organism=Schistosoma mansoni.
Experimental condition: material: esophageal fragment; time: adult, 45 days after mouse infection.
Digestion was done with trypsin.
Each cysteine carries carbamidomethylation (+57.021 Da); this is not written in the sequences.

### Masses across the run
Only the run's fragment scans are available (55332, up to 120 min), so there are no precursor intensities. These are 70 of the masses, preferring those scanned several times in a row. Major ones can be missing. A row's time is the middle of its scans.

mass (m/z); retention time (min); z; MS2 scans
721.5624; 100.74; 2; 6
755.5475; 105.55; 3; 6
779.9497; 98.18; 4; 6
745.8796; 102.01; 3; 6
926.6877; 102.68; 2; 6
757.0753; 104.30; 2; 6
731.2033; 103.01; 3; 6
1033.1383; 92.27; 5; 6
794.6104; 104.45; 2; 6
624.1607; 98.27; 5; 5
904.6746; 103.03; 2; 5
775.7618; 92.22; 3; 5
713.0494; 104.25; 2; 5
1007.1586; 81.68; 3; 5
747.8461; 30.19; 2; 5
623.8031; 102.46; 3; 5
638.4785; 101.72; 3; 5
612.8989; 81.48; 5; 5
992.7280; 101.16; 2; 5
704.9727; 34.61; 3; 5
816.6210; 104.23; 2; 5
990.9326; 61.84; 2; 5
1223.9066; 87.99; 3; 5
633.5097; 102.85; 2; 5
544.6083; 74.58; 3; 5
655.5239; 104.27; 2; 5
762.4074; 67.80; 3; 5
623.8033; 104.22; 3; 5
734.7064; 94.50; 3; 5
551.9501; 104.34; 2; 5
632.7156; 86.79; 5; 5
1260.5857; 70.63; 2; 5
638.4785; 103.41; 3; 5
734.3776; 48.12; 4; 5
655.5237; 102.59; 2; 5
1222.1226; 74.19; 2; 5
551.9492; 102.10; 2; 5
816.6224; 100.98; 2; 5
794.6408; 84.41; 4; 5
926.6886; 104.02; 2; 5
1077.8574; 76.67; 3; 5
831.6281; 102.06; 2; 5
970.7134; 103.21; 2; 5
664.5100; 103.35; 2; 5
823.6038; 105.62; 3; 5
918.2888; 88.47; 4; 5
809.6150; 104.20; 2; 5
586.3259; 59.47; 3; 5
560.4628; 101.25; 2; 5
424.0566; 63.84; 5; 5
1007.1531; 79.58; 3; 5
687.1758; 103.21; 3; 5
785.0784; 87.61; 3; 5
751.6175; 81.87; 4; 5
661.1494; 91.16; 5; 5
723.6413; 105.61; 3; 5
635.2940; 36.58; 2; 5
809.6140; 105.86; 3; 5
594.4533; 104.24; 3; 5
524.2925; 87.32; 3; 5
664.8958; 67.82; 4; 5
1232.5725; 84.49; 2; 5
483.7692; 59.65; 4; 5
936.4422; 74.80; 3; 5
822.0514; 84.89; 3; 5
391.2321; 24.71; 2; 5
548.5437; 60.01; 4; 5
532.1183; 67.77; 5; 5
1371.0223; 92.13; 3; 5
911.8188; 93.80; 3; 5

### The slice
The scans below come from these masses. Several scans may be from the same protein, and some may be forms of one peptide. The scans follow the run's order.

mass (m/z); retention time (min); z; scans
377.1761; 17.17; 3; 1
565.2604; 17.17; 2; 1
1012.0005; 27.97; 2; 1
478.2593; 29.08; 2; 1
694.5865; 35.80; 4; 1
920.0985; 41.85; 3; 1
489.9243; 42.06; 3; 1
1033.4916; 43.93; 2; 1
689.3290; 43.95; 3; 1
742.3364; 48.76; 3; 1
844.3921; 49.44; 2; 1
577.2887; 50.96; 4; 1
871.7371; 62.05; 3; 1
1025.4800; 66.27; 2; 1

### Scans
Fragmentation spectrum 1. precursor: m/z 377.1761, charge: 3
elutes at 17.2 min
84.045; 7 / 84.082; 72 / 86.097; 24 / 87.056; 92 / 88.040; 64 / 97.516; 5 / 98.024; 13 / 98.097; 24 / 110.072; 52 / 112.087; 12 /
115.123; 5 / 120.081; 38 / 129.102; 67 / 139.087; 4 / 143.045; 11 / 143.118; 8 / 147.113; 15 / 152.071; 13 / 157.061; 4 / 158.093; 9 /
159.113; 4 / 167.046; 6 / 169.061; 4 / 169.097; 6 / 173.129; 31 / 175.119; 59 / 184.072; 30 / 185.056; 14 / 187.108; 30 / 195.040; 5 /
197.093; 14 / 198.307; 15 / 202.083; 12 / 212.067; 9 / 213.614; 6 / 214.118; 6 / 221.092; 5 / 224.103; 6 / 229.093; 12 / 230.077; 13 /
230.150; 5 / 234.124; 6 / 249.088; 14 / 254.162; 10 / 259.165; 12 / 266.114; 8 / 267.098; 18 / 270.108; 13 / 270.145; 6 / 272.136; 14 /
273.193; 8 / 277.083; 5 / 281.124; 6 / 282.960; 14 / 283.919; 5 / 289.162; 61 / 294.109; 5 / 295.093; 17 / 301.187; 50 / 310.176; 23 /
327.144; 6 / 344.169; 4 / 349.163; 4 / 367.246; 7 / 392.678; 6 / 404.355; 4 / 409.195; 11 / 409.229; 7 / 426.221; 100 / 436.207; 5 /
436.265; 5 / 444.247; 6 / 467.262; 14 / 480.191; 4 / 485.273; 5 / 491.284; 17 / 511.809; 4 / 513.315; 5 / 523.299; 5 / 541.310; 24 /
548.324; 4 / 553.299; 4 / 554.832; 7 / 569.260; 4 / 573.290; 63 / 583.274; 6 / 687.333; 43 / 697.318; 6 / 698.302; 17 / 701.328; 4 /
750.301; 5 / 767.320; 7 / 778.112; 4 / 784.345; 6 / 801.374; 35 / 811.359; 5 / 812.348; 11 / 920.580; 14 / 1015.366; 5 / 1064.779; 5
Hits:
1. NDVNNFHNR, 0.99
Marked peaks: a1 87.056 | immonium D 88.040 | immonium H 110.072 | immonium R-NH3 112.087 | immonium F 120.081 | y1-NH3 158.093 | y1 175.119 | a2 202.083 | b2-H2O 212.067 | y3++ 213.614 | b2 230.077 | y2-NH3 272.136 | y2 289.162 | y5++ 344.169 | y6-NH3++ 392.678 | y3-NH3 409.195 | y3 426.221 | y4 573.290 | y5 687.333 | y6-NH3 784.345 | y6 801.374

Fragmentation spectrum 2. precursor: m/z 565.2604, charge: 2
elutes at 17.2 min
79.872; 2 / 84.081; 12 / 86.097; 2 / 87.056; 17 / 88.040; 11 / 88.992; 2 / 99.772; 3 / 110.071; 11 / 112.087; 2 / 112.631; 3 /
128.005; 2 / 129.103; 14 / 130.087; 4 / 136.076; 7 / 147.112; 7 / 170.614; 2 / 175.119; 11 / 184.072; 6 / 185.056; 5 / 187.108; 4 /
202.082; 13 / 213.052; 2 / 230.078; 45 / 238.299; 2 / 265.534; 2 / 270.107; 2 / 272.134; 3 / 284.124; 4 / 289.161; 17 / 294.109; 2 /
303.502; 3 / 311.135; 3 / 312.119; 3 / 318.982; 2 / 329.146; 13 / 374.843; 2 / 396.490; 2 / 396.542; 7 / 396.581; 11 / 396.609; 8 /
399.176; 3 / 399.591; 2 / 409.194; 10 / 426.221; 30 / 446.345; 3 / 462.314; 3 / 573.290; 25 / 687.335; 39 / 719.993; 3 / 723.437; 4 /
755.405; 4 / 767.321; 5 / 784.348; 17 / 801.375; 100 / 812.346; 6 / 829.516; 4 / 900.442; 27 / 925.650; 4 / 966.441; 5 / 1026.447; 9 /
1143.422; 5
Same neutral mass as scan 1, in a different charge state and at about the same time. Recurring here: scan 1's b2, y1, y2, y3, y4, y5 and y6.
Hits:
1. NDVNNFHNR, 0.99
Marked peaks: a1 87.056 | immonium D 88.040 | immonium H 110.071 | immonium R-NH3 112.087 | y1 175.119 | a2 202.082 | b2-NH3 213.052 | b2 230.078 | y2-NH3 272.134 | y2 289.161 | b3-H2O 311.135 | b3-NH3 312.119 | b3 329.146 | NFH internal 399.176 | y3-NH3 409.194 | y3 426.221 | y4 573.290 | y5 687.335 | y6-NH3 784.348 | y6 801.375 | y7 900.442

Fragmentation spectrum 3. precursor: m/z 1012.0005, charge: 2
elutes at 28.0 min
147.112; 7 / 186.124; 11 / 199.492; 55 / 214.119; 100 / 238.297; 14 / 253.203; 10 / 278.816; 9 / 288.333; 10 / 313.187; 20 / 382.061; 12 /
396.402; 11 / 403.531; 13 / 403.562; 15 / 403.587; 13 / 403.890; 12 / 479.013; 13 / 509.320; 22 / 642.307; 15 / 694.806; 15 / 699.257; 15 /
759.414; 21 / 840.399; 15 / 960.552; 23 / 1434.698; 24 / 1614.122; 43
Hits:
1. VNVYNSDNASTVYSPHKK, 0.90
Marked peaks: y1 147.112 | a2 186.124 | b2 214.119 | b3 313.187 | y4 509.320 | y6 759.414

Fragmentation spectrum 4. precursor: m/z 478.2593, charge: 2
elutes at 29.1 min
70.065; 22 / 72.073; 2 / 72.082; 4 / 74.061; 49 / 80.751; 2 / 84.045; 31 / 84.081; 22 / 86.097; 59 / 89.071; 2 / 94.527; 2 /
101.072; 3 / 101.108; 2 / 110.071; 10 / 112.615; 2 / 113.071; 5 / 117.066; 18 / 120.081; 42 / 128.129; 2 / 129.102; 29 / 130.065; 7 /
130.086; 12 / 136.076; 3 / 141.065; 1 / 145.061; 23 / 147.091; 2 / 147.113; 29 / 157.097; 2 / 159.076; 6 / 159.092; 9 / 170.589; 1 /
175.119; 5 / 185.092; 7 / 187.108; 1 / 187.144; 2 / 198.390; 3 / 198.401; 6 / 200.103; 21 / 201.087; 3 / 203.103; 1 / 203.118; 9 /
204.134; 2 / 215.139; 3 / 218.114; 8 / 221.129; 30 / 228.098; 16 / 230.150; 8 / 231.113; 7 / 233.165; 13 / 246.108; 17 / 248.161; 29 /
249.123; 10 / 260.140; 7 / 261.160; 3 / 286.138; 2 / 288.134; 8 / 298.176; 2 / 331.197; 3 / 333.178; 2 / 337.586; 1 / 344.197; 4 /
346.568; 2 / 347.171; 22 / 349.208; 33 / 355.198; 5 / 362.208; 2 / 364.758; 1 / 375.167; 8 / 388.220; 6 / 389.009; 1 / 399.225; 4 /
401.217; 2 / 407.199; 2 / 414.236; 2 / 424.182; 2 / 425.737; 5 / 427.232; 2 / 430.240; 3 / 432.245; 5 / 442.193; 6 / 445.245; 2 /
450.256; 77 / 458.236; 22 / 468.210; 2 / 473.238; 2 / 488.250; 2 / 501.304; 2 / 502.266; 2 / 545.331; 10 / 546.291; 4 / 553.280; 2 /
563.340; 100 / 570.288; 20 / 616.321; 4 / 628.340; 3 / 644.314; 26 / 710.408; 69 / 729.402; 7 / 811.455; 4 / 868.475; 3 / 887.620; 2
Hits:
1. SGTFITTTK, 0.99
Marked peaks: immonium T 74.061 | immonium K-NH3 84.081 | immonium L/I 86.097 | immonium K 101.108 | a2 117.066 | immonium F 120.081 | y1-H2O 129.102 | y1-NH3 130.086 | GT-H2O internal 141.065 | b2 145.061 | y1 147.113 | GT internal 159.076 | TT-H2O internal 185.092 | IT-CO internal 187.144 | TT internal 203.103 | IT internal 215.139 | a3 218.114 | TF-CO internal 221.129 | b3-H2O 228.098 | y2-H2O 230.150 | TF-H2O internal 231.113 | FI-CO internal 233.165 | b3 246.108 | y2 248.161 | TF internal 249.123 | FI internal 261.160 | y3-H2O 331.197 | TFI-H2O internal 344.197 | y3 349.208 | TFI internal 362.208 | b4-H2O 375.167 | y8-H2O++ 425.737 | y4-H2O 432.245 | y4 450.256 | b5-H2O 488.250 | y5-H2O 545.331 | y5 563.340 | y6 710.408 | y7 811.455 | y8 868.475

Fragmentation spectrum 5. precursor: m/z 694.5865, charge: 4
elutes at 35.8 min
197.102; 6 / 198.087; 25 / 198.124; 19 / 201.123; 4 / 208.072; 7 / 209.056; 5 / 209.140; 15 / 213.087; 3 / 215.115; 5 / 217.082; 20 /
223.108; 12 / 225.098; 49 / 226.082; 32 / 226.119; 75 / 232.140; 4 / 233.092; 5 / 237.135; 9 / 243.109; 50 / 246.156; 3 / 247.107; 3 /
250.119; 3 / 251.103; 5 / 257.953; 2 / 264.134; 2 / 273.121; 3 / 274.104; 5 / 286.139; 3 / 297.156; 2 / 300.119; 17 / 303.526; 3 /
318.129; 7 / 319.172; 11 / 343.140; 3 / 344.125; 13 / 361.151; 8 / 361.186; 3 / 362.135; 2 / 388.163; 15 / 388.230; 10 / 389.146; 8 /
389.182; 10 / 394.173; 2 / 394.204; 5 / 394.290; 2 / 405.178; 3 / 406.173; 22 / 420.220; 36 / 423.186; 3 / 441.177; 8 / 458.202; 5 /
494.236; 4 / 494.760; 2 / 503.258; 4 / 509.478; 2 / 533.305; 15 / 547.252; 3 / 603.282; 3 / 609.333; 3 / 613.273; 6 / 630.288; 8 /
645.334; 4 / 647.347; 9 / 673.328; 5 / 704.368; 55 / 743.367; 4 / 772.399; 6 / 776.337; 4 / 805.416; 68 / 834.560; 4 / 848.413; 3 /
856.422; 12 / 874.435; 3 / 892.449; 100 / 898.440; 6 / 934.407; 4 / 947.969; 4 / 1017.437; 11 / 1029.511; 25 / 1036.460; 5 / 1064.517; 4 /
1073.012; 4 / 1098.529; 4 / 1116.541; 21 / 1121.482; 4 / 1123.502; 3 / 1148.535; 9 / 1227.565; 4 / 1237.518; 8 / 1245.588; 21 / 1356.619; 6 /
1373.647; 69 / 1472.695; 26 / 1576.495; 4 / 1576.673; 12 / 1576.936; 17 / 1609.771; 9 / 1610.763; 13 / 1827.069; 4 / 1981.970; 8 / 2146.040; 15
Hits:
1. QNYPQYSATIHVQESHSTGNITSGR, 0.99
Marked peaks: PQ-CO internal 198.124 | HV-CO internal 209.140 | a2 215.115 | ES internal 217.082 | YS-CO internal 223.108 | b2-H2O 225.098 | b2-NH3 226.082 | PQ internal 226.119 | y2 232.140 | YS-H2O internal 233.092 | HV internal 237.135 | b2 243.109 | YS internal 251.103 | TGN internal 273.121 | y3 319.172 | b3-H2O 388.163 | b3-NH3 389.146 | YPQ internal 389.182 | y8-H2O++ 394.204 | b3 406.173 | y4 420.220 | YSAT internal 423.186 | ESHS internal 441.177 | HVQE internal 494.236 | y5 533.305 | PQYSA internal 547.252 | b5-H2O 613.273 | y6 647.347 | y7 704.368 | b6-H2O 776.337 | y8 805.416 | y9-H2O 874.435 | y9 892.449 | b8-H2O 934.407 | y18++ 947.969 | y10 1029.511 | y20++ 1073.012 | y11-H2O 1098.529 | y11 1116.541 | b10-H2O 1148.535 | y12-H2O 1227.565 | y12 1245.588 | y13-NH3 1356.619 | y13 1373.647 | y15 1609.771 | y15 isotope 1610.763 | y19 1981.970

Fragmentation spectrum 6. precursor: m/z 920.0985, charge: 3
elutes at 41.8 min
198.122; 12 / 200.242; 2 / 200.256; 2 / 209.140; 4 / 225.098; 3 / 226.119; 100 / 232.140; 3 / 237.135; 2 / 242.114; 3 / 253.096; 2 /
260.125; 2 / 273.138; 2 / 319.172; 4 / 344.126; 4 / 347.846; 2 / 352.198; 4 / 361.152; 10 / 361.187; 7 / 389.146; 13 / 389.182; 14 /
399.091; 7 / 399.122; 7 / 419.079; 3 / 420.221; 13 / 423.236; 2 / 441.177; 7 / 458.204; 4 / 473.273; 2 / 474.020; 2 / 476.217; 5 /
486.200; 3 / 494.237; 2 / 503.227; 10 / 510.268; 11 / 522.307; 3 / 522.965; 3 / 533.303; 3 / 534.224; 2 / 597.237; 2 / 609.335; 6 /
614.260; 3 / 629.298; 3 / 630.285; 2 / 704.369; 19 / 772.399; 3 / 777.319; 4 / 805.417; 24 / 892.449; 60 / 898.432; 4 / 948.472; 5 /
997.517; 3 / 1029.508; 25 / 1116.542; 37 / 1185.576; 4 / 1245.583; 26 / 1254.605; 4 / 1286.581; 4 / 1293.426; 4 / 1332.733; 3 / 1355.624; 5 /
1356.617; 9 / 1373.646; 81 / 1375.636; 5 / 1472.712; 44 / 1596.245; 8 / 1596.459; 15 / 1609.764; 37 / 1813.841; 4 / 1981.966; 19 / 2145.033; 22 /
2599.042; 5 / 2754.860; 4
Against scan 5, this peptide measures about 17.04 Da lighter. The peaks in common include that scan's y8, y9, y10, y11, y12, y13, y15 and y19.
Hits:
1. (-17.03)-QNYPQYSATIHVQESHSTGNITSGR, 0.99
Marked peaks: PQ-CO internal 198.122 | HV-CO internal 209.140 | SH internal 225.098 | PQ internal 226.119 | y2 232.140 | HV internal 237.135 | SAT-H2O internal 242.114 | SAT internal 260.125 | y3 319.172 | TIH internal 352.198 | a3 361.152 | b3 389.146 | YPQ internal 389.182 | y4 420.221 | ATIH internal 423.236 | a4 458.204 | PQYS internal 476.217 | b4 486.200 | HVQE internal 494.237 | NYPQ internal 503.227 | y5 533.303 | b5-NH3 597.237 | b5 614.260 | y7 704.369 | b6 777.319 | y8 805.417 | y9 892.449 | y10 1029.508 | y11 1116.542 | y22++ 1185.576 | y12 1245.583 | b11 1286.581 | y13-H2O 1355.624 | y13-NH3 1356.617 | y13 1373.646 | y14 1472.712 | y15 1609.764 | y19 1981.966 | y20 2145.033

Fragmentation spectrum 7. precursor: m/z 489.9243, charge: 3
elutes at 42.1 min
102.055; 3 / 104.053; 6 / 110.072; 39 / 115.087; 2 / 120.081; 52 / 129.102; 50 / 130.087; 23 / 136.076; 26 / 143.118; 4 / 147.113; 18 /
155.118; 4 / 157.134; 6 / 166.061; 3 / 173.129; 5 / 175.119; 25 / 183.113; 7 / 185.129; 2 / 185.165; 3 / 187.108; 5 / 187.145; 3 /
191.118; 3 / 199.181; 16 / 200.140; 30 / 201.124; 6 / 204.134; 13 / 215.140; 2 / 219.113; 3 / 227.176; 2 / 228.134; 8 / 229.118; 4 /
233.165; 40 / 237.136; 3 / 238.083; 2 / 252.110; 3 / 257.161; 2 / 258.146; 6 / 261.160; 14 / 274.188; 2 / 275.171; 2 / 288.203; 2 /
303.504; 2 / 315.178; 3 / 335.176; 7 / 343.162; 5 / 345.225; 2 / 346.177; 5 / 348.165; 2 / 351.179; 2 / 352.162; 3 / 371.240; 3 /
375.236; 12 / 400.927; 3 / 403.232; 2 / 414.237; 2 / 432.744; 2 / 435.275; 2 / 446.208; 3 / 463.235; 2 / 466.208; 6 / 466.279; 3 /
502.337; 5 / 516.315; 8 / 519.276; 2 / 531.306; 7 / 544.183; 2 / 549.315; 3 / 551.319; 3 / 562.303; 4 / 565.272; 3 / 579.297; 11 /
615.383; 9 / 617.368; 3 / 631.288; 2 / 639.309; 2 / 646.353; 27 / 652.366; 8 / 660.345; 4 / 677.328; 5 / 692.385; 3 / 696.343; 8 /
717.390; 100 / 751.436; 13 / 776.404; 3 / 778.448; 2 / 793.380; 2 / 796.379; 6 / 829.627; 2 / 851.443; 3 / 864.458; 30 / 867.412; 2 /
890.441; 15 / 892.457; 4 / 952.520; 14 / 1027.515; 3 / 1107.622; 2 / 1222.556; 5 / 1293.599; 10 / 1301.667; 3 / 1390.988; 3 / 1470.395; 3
Hits:
1. ILDVHNVDVQMGK, 0.99
Marked peaks: immonium M 104.053 | immonium H 110.072 | y1-H2O 129.102 | y1-NH3 130.087 | y1 147.113 | y2-NH3 187.108 | a2 199.181 | y2 204.134 | b2 227.176 | y3 335.176 | y4-NH3 446.208 | y4 463.235 | y5 562.303 | y6 677.328 | y7 776.404 | y8 890.441
Further peaks fit a co-eluting peptide: EAYVLEVR/2 at m/z 489.77, with y1 175.119 | y2 274.188 | y3 403.232 | y4 516.315 | y5 615.383 | y6 778.448

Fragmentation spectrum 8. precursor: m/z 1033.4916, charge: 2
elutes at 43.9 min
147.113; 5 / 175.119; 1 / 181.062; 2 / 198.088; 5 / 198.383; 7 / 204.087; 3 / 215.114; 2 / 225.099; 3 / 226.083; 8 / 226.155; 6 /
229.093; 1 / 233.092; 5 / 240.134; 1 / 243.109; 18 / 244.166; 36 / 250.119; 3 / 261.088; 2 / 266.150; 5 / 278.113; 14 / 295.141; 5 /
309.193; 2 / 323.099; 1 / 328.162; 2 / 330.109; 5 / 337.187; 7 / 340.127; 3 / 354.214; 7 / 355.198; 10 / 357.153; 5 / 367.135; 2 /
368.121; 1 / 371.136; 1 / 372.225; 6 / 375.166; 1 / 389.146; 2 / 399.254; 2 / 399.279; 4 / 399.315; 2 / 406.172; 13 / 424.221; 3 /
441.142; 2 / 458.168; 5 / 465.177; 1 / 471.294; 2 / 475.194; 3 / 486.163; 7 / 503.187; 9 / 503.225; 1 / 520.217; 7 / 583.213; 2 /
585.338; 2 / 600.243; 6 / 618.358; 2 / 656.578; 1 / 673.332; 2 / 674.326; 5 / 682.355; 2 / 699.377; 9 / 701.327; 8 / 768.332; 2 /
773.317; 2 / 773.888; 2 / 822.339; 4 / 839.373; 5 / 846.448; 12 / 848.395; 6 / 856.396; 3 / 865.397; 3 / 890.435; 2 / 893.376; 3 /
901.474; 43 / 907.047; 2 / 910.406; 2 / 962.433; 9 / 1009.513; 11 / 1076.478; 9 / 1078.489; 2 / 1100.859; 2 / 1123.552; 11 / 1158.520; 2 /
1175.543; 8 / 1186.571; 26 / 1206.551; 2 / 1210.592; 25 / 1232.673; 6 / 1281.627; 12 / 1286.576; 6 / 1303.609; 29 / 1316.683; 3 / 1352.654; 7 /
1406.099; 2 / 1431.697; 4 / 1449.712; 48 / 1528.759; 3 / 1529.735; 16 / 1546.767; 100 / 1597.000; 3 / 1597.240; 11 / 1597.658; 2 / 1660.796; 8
Hits:
1. YNQNPPAASNYFNNVQPK, 0.99
Marked peaks: y1 147.113 | NQ-CO internal 215.114 | y2-H2O 226.155 | NN internal 229.093 | PAA internal 240.134 | NQ internal 243.109 | y2 244.166 | a2 250.119 | b2-NH3 261.088 | PPA internal 266.150 | b2 278.113 | NNV internal 328.162 | PPAA internal 337.187 | y3-H2O 354.214 | y3-NH3 355.198 | NQN internal 357.153 | y3 372.225 | b3-NH3 389.146 | b3 406.172 | PPAAS internal 424.221 | y4 471.294 | b4-NH3 503.187 | b4 520.217 | y5 585.338 | b5-NH3 600.243 | y6-NH3 682.355 | y6 699.377 | b7-NH3 768.332 | y14++ 773.888 | b8-NH3 839.373 | y7 846.448 | b8 856.396 | y8 1009.513 | y9 1123.552 | y10 1210.592 | y11 1281.627 | y12 1352.654 | y13-H2O 1431.697 | y13 1449.712 | y14-H2O 1528.759 | y14-NH3 1529.735 | y14 1546.767 | y15 1660.796

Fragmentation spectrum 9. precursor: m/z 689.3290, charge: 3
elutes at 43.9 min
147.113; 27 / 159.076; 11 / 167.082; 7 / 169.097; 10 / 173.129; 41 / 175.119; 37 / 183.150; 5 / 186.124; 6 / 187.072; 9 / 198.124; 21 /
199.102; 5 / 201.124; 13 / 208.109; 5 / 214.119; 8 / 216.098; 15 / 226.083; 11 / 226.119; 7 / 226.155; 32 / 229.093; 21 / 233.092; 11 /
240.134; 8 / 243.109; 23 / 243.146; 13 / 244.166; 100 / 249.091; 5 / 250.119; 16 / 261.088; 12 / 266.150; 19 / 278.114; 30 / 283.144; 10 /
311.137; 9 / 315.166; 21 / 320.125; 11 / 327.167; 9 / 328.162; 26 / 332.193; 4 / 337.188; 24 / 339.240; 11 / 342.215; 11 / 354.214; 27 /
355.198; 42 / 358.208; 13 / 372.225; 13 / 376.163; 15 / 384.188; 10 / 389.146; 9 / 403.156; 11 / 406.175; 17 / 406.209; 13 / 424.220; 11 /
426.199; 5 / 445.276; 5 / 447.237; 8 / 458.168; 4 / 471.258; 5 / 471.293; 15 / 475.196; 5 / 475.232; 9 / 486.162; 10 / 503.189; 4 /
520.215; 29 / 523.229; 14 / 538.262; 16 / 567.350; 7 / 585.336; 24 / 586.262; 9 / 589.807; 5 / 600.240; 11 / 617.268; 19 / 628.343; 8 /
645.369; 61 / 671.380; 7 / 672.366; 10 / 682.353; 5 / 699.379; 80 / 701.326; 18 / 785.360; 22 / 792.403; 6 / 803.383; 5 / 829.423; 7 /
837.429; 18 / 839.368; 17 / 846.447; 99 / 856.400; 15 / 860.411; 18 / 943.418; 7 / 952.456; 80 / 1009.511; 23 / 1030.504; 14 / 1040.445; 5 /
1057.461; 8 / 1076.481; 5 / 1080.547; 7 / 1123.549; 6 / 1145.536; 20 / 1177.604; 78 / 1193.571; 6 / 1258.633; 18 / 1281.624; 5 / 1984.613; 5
Same neutral mass as scan 8, at another charge and at about the same time. Recurring here: that scan's y3, y4, y5, y6, y7, y8, y9 and y11.
Hits:
1. YNQNPPAASNYFNNVQPK, 0.99
Marked peaks: y1 147.113 | y2-H2O 226.155 | PAA internal 240.134 | y2 244.166 | a2 250.119 | b2-NH3 261.088 | PPA internal 266.150 | b2 278.114 | PAAS internal 327.167 | NNV internal 328.162 | PPAA internal 337.188 | y3-H2O 354.214 | y3-NH3 355.198 | y3 372.225 | FNN internal 376.163 | b3-NH3 389.146 | b3 406.175 | PPAAS internal 424.220 | y4 471.293 | FNNV internal 475.232 | b4-NH3 503.189 | b4 520.215 | PPAASN internal 538.262 | y5 585.336 | b5-NH3 600.240 | b5 617.268 | y6-NH3 682.353 | y6 699.379 | b7 785.360 | y7-NH3 829.423 | b8-NH3 839.368 | y7 846.447 | b8 856.400 | b9 943.418 | y8 1009.511 | b10-NH3 1040.445 | b10 1057.461 | y9 1123.549 | y11 1281.624
Further peaks fit a co-eluting peptide: SIPKDCELIFR/2 at m/z 689.36, with y1 175.119 | b2 201.124 | b6 701.326 | y6 837.429 | y7 952.456 | y8 1080.547 | y9 1177.604

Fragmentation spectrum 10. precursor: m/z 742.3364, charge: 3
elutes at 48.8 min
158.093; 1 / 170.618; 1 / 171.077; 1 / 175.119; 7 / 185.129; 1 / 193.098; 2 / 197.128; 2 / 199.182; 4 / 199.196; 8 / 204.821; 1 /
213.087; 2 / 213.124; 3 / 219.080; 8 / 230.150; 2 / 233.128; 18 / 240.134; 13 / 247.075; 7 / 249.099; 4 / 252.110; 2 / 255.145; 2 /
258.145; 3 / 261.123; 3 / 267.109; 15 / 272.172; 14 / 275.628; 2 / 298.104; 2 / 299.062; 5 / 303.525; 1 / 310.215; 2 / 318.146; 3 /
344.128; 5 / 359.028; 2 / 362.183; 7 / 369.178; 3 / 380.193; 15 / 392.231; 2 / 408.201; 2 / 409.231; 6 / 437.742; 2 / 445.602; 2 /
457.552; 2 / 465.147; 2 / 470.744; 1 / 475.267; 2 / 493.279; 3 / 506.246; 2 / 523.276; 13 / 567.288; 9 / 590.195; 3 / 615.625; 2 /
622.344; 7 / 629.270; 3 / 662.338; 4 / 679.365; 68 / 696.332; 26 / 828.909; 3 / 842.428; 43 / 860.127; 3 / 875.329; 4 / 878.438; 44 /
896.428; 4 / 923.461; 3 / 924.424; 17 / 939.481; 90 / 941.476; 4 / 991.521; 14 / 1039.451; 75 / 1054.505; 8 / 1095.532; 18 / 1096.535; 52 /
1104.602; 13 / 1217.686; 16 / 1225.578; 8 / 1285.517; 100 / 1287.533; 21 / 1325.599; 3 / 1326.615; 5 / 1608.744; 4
Hits: unidentified
A peptide near this m/z would explain some peaks: EHLLLPSEINYR/2 at m/z 742.40, with y1 175.119 | b2 267.109 | b3 380.193 | b4 493.279 | y7 878.438 | y8 991.521 | y9 1104.602 | y10 1217.686

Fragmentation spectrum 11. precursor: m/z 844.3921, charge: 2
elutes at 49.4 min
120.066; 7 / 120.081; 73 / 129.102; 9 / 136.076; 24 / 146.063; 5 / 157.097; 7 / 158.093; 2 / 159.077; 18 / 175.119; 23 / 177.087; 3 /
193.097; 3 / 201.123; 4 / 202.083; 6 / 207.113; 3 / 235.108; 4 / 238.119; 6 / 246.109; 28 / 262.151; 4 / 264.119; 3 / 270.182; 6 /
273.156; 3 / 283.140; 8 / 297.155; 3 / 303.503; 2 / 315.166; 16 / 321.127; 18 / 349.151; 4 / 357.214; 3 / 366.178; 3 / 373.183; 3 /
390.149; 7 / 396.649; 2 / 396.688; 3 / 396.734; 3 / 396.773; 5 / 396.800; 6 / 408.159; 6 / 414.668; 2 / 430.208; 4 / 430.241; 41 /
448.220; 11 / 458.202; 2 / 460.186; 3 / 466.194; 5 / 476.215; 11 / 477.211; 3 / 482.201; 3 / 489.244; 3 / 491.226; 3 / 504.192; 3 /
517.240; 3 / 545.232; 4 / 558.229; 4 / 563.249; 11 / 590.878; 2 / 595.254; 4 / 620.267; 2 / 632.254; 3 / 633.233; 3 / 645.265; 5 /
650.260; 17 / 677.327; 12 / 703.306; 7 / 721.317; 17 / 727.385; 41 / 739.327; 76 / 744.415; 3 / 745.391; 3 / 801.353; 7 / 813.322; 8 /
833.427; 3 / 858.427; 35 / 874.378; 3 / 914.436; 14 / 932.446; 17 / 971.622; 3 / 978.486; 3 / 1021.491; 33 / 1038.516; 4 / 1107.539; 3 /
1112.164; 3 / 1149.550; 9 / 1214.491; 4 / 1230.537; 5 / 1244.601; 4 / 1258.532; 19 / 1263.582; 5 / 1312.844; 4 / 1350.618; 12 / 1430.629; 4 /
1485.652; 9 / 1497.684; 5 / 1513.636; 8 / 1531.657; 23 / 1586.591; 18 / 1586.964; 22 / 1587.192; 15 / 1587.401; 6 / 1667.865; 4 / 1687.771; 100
Hits:
1. (+42.01)-MFSNQYMGTRPASR, 0.99
Marked peaks: immonium F 120.081 | immonium Y 136.076 | a1 146.063 | y1-NH3 158.093 | y1 175.119 | y2 262.151 | b2 321.127 | FSN internal 349.151 | b3-H2O 390.149 | b3 408.159 | y4 430.241 | FSNQ internal 477.211 | b4-H2O 504.192 | b5-H2O 632.254 | b5-NH3 633.233 | b5 650.260 | y7-NH3 727.385 | y7 744.415 | b6 813.322 | y8-NH3 858.427 | y9-NH3 1021.491 | y9 1038.516 | y10-NH3 1149.550 | a10 1230.537 | b10 1258.532 | y11-NH3 1263.582 | y12-NH3 1350.618 | y13-NH3 1497.684 | precursor 1687.771

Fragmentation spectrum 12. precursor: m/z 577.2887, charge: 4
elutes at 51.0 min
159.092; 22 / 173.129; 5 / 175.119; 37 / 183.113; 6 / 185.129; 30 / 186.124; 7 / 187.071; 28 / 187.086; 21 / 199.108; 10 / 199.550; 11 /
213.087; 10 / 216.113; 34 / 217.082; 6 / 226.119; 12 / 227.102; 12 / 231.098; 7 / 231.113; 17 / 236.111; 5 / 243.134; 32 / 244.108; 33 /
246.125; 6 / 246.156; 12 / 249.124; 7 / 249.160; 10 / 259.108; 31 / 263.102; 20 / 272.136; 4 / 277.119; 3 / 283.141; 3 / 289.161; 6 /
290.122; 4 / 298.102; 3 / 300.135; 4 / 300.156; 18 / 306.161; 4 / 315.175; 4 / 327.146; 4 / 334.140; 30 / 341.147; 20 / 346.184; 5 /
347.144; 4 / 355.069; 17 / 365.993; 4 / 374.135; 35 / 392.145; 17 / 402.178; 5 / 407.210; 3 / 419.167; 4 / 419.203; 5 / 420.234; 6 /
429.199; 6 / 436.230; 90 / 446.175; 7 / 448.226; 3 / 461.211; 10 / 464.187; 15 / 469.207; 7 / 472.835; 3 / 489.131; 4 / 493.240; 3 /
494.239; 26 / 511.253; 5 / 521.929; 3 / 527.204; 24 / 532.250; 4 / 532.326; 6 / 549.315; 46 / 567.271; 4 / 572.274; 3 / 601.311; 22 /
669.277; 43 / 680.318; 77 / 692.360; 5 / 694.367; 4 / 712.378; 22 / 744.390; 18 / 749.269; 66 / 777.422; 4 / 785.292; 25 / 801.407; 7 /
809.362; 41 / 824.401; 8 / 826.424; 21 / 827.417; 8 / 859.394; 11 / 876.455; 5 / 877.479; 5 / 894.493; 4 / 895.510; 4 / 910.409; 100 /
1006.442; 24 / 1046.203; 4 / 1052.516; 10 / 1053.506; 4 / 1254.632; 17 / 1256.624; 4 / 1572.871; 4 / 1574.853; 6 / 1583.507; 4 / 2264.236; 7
Hits:
1. KKDSEGVGPQIDPENYIFNR, 0.99
Marked peaks: y1 175.119 | y2-NH3 272.136 | GPQ internal 283.141 | y2 289.161 | b9+++ 300.156 | PEN internal 341.147 | y3-NH3 419.203 | y3 436.230 | y4 549.315 | y5 712.378 | b7 744.390 | b8 801.407 | y6 826.424 | y8 1052.516 | b12 1254.632
Further peaks fit a co-eluting peptide: GWTEWSTMR/2 at m/z 577.26, with b2 244.108 | y2 306.161 | y3 407.210 | y4 494.239 | y5 680.318 | y6 809.362 | y7 910.409

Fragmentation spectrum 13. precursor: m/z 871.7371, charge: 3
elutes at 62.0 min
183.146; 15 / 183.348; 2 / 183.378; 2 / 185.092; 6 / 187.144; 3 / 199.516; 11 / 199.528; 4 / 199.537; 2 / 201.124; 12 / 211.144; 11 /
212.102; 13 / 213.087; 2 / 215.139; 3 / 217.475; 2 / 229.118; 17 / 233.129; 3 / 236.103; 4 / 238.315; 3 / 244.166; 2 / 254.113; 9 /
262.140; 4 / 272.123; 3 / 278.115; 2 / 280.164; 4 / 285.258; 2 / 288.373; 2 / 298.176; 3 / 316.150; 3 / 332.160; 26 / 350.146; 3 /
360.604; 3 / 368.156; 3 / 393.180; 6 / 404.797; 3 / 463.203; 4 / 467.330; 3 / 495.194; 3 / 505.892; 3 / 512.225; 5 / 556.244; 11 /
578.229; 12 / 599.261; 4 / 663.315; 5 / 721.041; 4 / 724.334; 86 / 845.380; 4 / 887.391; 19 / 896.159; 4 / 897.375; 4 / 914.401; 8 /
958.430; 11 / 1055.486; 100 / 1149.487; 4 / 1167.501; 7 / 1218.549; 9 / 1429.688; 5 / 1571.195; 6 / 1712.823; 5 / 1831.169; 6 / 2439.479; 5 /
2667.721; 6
Hits:
1. VESSPNWNPSSPIYPAYPAYMDK, 0.99
Marked peaks: SP internal 185.092 | a2 201.124 | PI internal 211.144 | PN internal 212.102 | b2 229.118 | SSP-H2O internal 254.113 | y2 262.140 | SSP internal 272.123 | SPI-H2O internal 280.164 | SPI internal 298.176 | b3 316.150 | YPA internal 332.160 | y3 393.180 | PAYM internal 463.203 | PNWN internal 512.225 | y4 556.244 | PAYMD internal 578.229 | PAYPAY internal 663.315 | y6 724.334 | y7 887.391 | b8-NH3 897.375 | b8 914.401 | y8 958.430 | y9 1055.486 | b11-H2O 1167.501 | y10 1218.549

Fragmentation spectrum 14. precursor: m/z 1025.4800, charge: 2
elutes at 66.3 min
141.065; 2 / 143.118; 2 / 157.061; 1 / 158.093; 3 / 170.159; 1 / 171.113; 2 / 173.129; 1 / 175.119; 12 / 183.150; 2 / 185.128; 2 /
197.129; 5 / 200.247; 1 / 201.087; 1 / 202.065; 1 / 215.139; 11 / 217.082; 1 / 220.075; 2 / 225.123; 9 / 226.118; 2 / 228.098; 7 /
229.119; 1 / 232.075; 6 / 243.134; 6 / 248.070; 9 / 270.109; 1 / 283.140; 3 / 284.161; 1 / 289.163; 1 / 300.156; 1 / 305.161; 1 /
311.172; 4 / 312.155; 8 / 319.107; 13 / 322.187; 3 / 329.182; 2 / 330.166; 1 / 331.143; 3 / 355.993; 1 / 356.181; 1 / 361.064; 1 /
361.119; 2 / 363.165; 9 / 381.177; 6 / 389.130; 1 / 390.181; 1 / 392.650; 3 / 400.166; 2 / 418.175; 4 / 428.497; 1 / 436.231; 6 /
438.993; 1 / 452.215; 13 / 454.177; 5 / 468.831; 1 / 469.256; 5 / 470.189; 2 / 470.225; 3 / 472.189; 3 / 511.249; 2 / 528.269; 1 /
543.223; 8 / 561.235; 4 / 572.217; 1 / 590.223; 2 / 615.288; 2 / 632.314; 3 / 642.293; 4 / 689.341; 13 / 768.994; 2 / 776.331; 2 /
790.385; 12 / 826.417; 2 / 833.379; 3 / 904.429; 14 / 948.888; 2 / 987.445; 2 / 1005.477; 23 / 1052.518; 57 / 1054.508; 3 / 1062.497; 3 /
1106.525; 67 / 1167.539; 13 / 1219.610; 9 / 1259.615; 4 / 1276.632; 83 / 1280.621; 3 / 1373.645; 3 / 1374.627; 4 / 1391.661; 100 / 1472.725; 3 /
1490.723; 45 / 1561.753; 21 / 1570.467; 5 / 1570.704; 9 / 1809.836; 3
Relative to scan 12, this peptide measures about 256.18 Da lighter. Shared peaks include scan 12's y1, y2, y3, y6 and y8.
Hits:
1. DSEGVGPQIDPENYIFNR, 0.90
Marked peaks: y1-NH3 158.093 | y1 175.119 | GPQ internal 283.140 | y2 289.163 | GVGP internal 311.172 | b4 389.130 | y3 436.231 | b5-H2O 470.189 | y10-NH3++ 632.314 | y6 826.417 | y8 1052.518 | y9 1167.539 | y10 1280.621 | y11-NH3 1391.661

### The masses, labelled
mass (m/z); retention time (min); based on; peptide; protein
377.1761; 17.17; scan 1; NDVNNFHNR; PDZ domain-containing protein (A0A3Q0KR42)
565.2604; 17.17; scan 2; NDVNNFHNR; PDZ domain-containing protein (A0A3Q0KR42)
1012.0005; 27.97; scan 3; VNVYNSDNASTVYSPHKK; PDZ domain-containing protein (A0A3Q0KR42)
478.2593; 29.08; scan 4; SGTFITTTK; PDZ domain-containing protein (A0A3Q0KR42)
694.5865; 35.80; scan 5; QNYPQYSATIHVQESHSTGNITSGR; PDZ domain-containing protein (A0A3Q0KR42)
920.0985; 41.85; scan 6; (-17.03)-QNYPQYSATIHVQESHSTGNITSGR; PDZ domain-containing protein (A0A3Q0KR42)
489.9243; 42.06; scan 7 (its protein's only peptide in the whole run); ILDVHNVDVQMGK; Mitochondrial import inner membrane translocase subunit TIM44 (A0A3Q0KQU6) (rests on one peptide)
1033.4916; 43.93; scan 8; YNQNPPAASNYFNNVQPK; PDZ domain-containing protein (A0A3Q0KR42)
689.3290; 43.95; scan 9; YNQNPPAASNYFNNVQPK; PDZ domain-containing protein (A0A3Q0KR42)
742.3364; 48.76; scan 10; unknown; -
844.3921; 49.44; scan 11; (+42.01)-MFSNQYMGTRPASR; PDZ domain-containing protein (A0A3Q0KR42)
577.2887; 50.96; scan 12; KKDSEGVGPQIDPENYIFNR; Uncharacterized protein (A0A5K4EUQ5)
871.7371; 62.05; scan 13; VESSPNWNPSSPIYPAYPAYMDK; PDZ domain-containing protein (A0A3Q0KR42)
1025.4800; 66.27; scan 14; DSEGVGPQIDPENYIFNR; Uncharacterized protein (A0A5K4EUQ5)

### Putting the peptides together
- Scans 1, 2, 3, 4, 5, 6, 8, 9, 11 and 13: 7 peptides of PDZ domain-containing protein (A0A3Q0KR42). These scans cover residues 97-110, 193-201, 273-290, 295-319, 372-412 and 469-477 of its 497 residues.
- Scans 12 and 14: 2 peptides of Uncharacterized protein (A0A5K4EUQ5). These scans cover residues 163-182 of its 274 residues.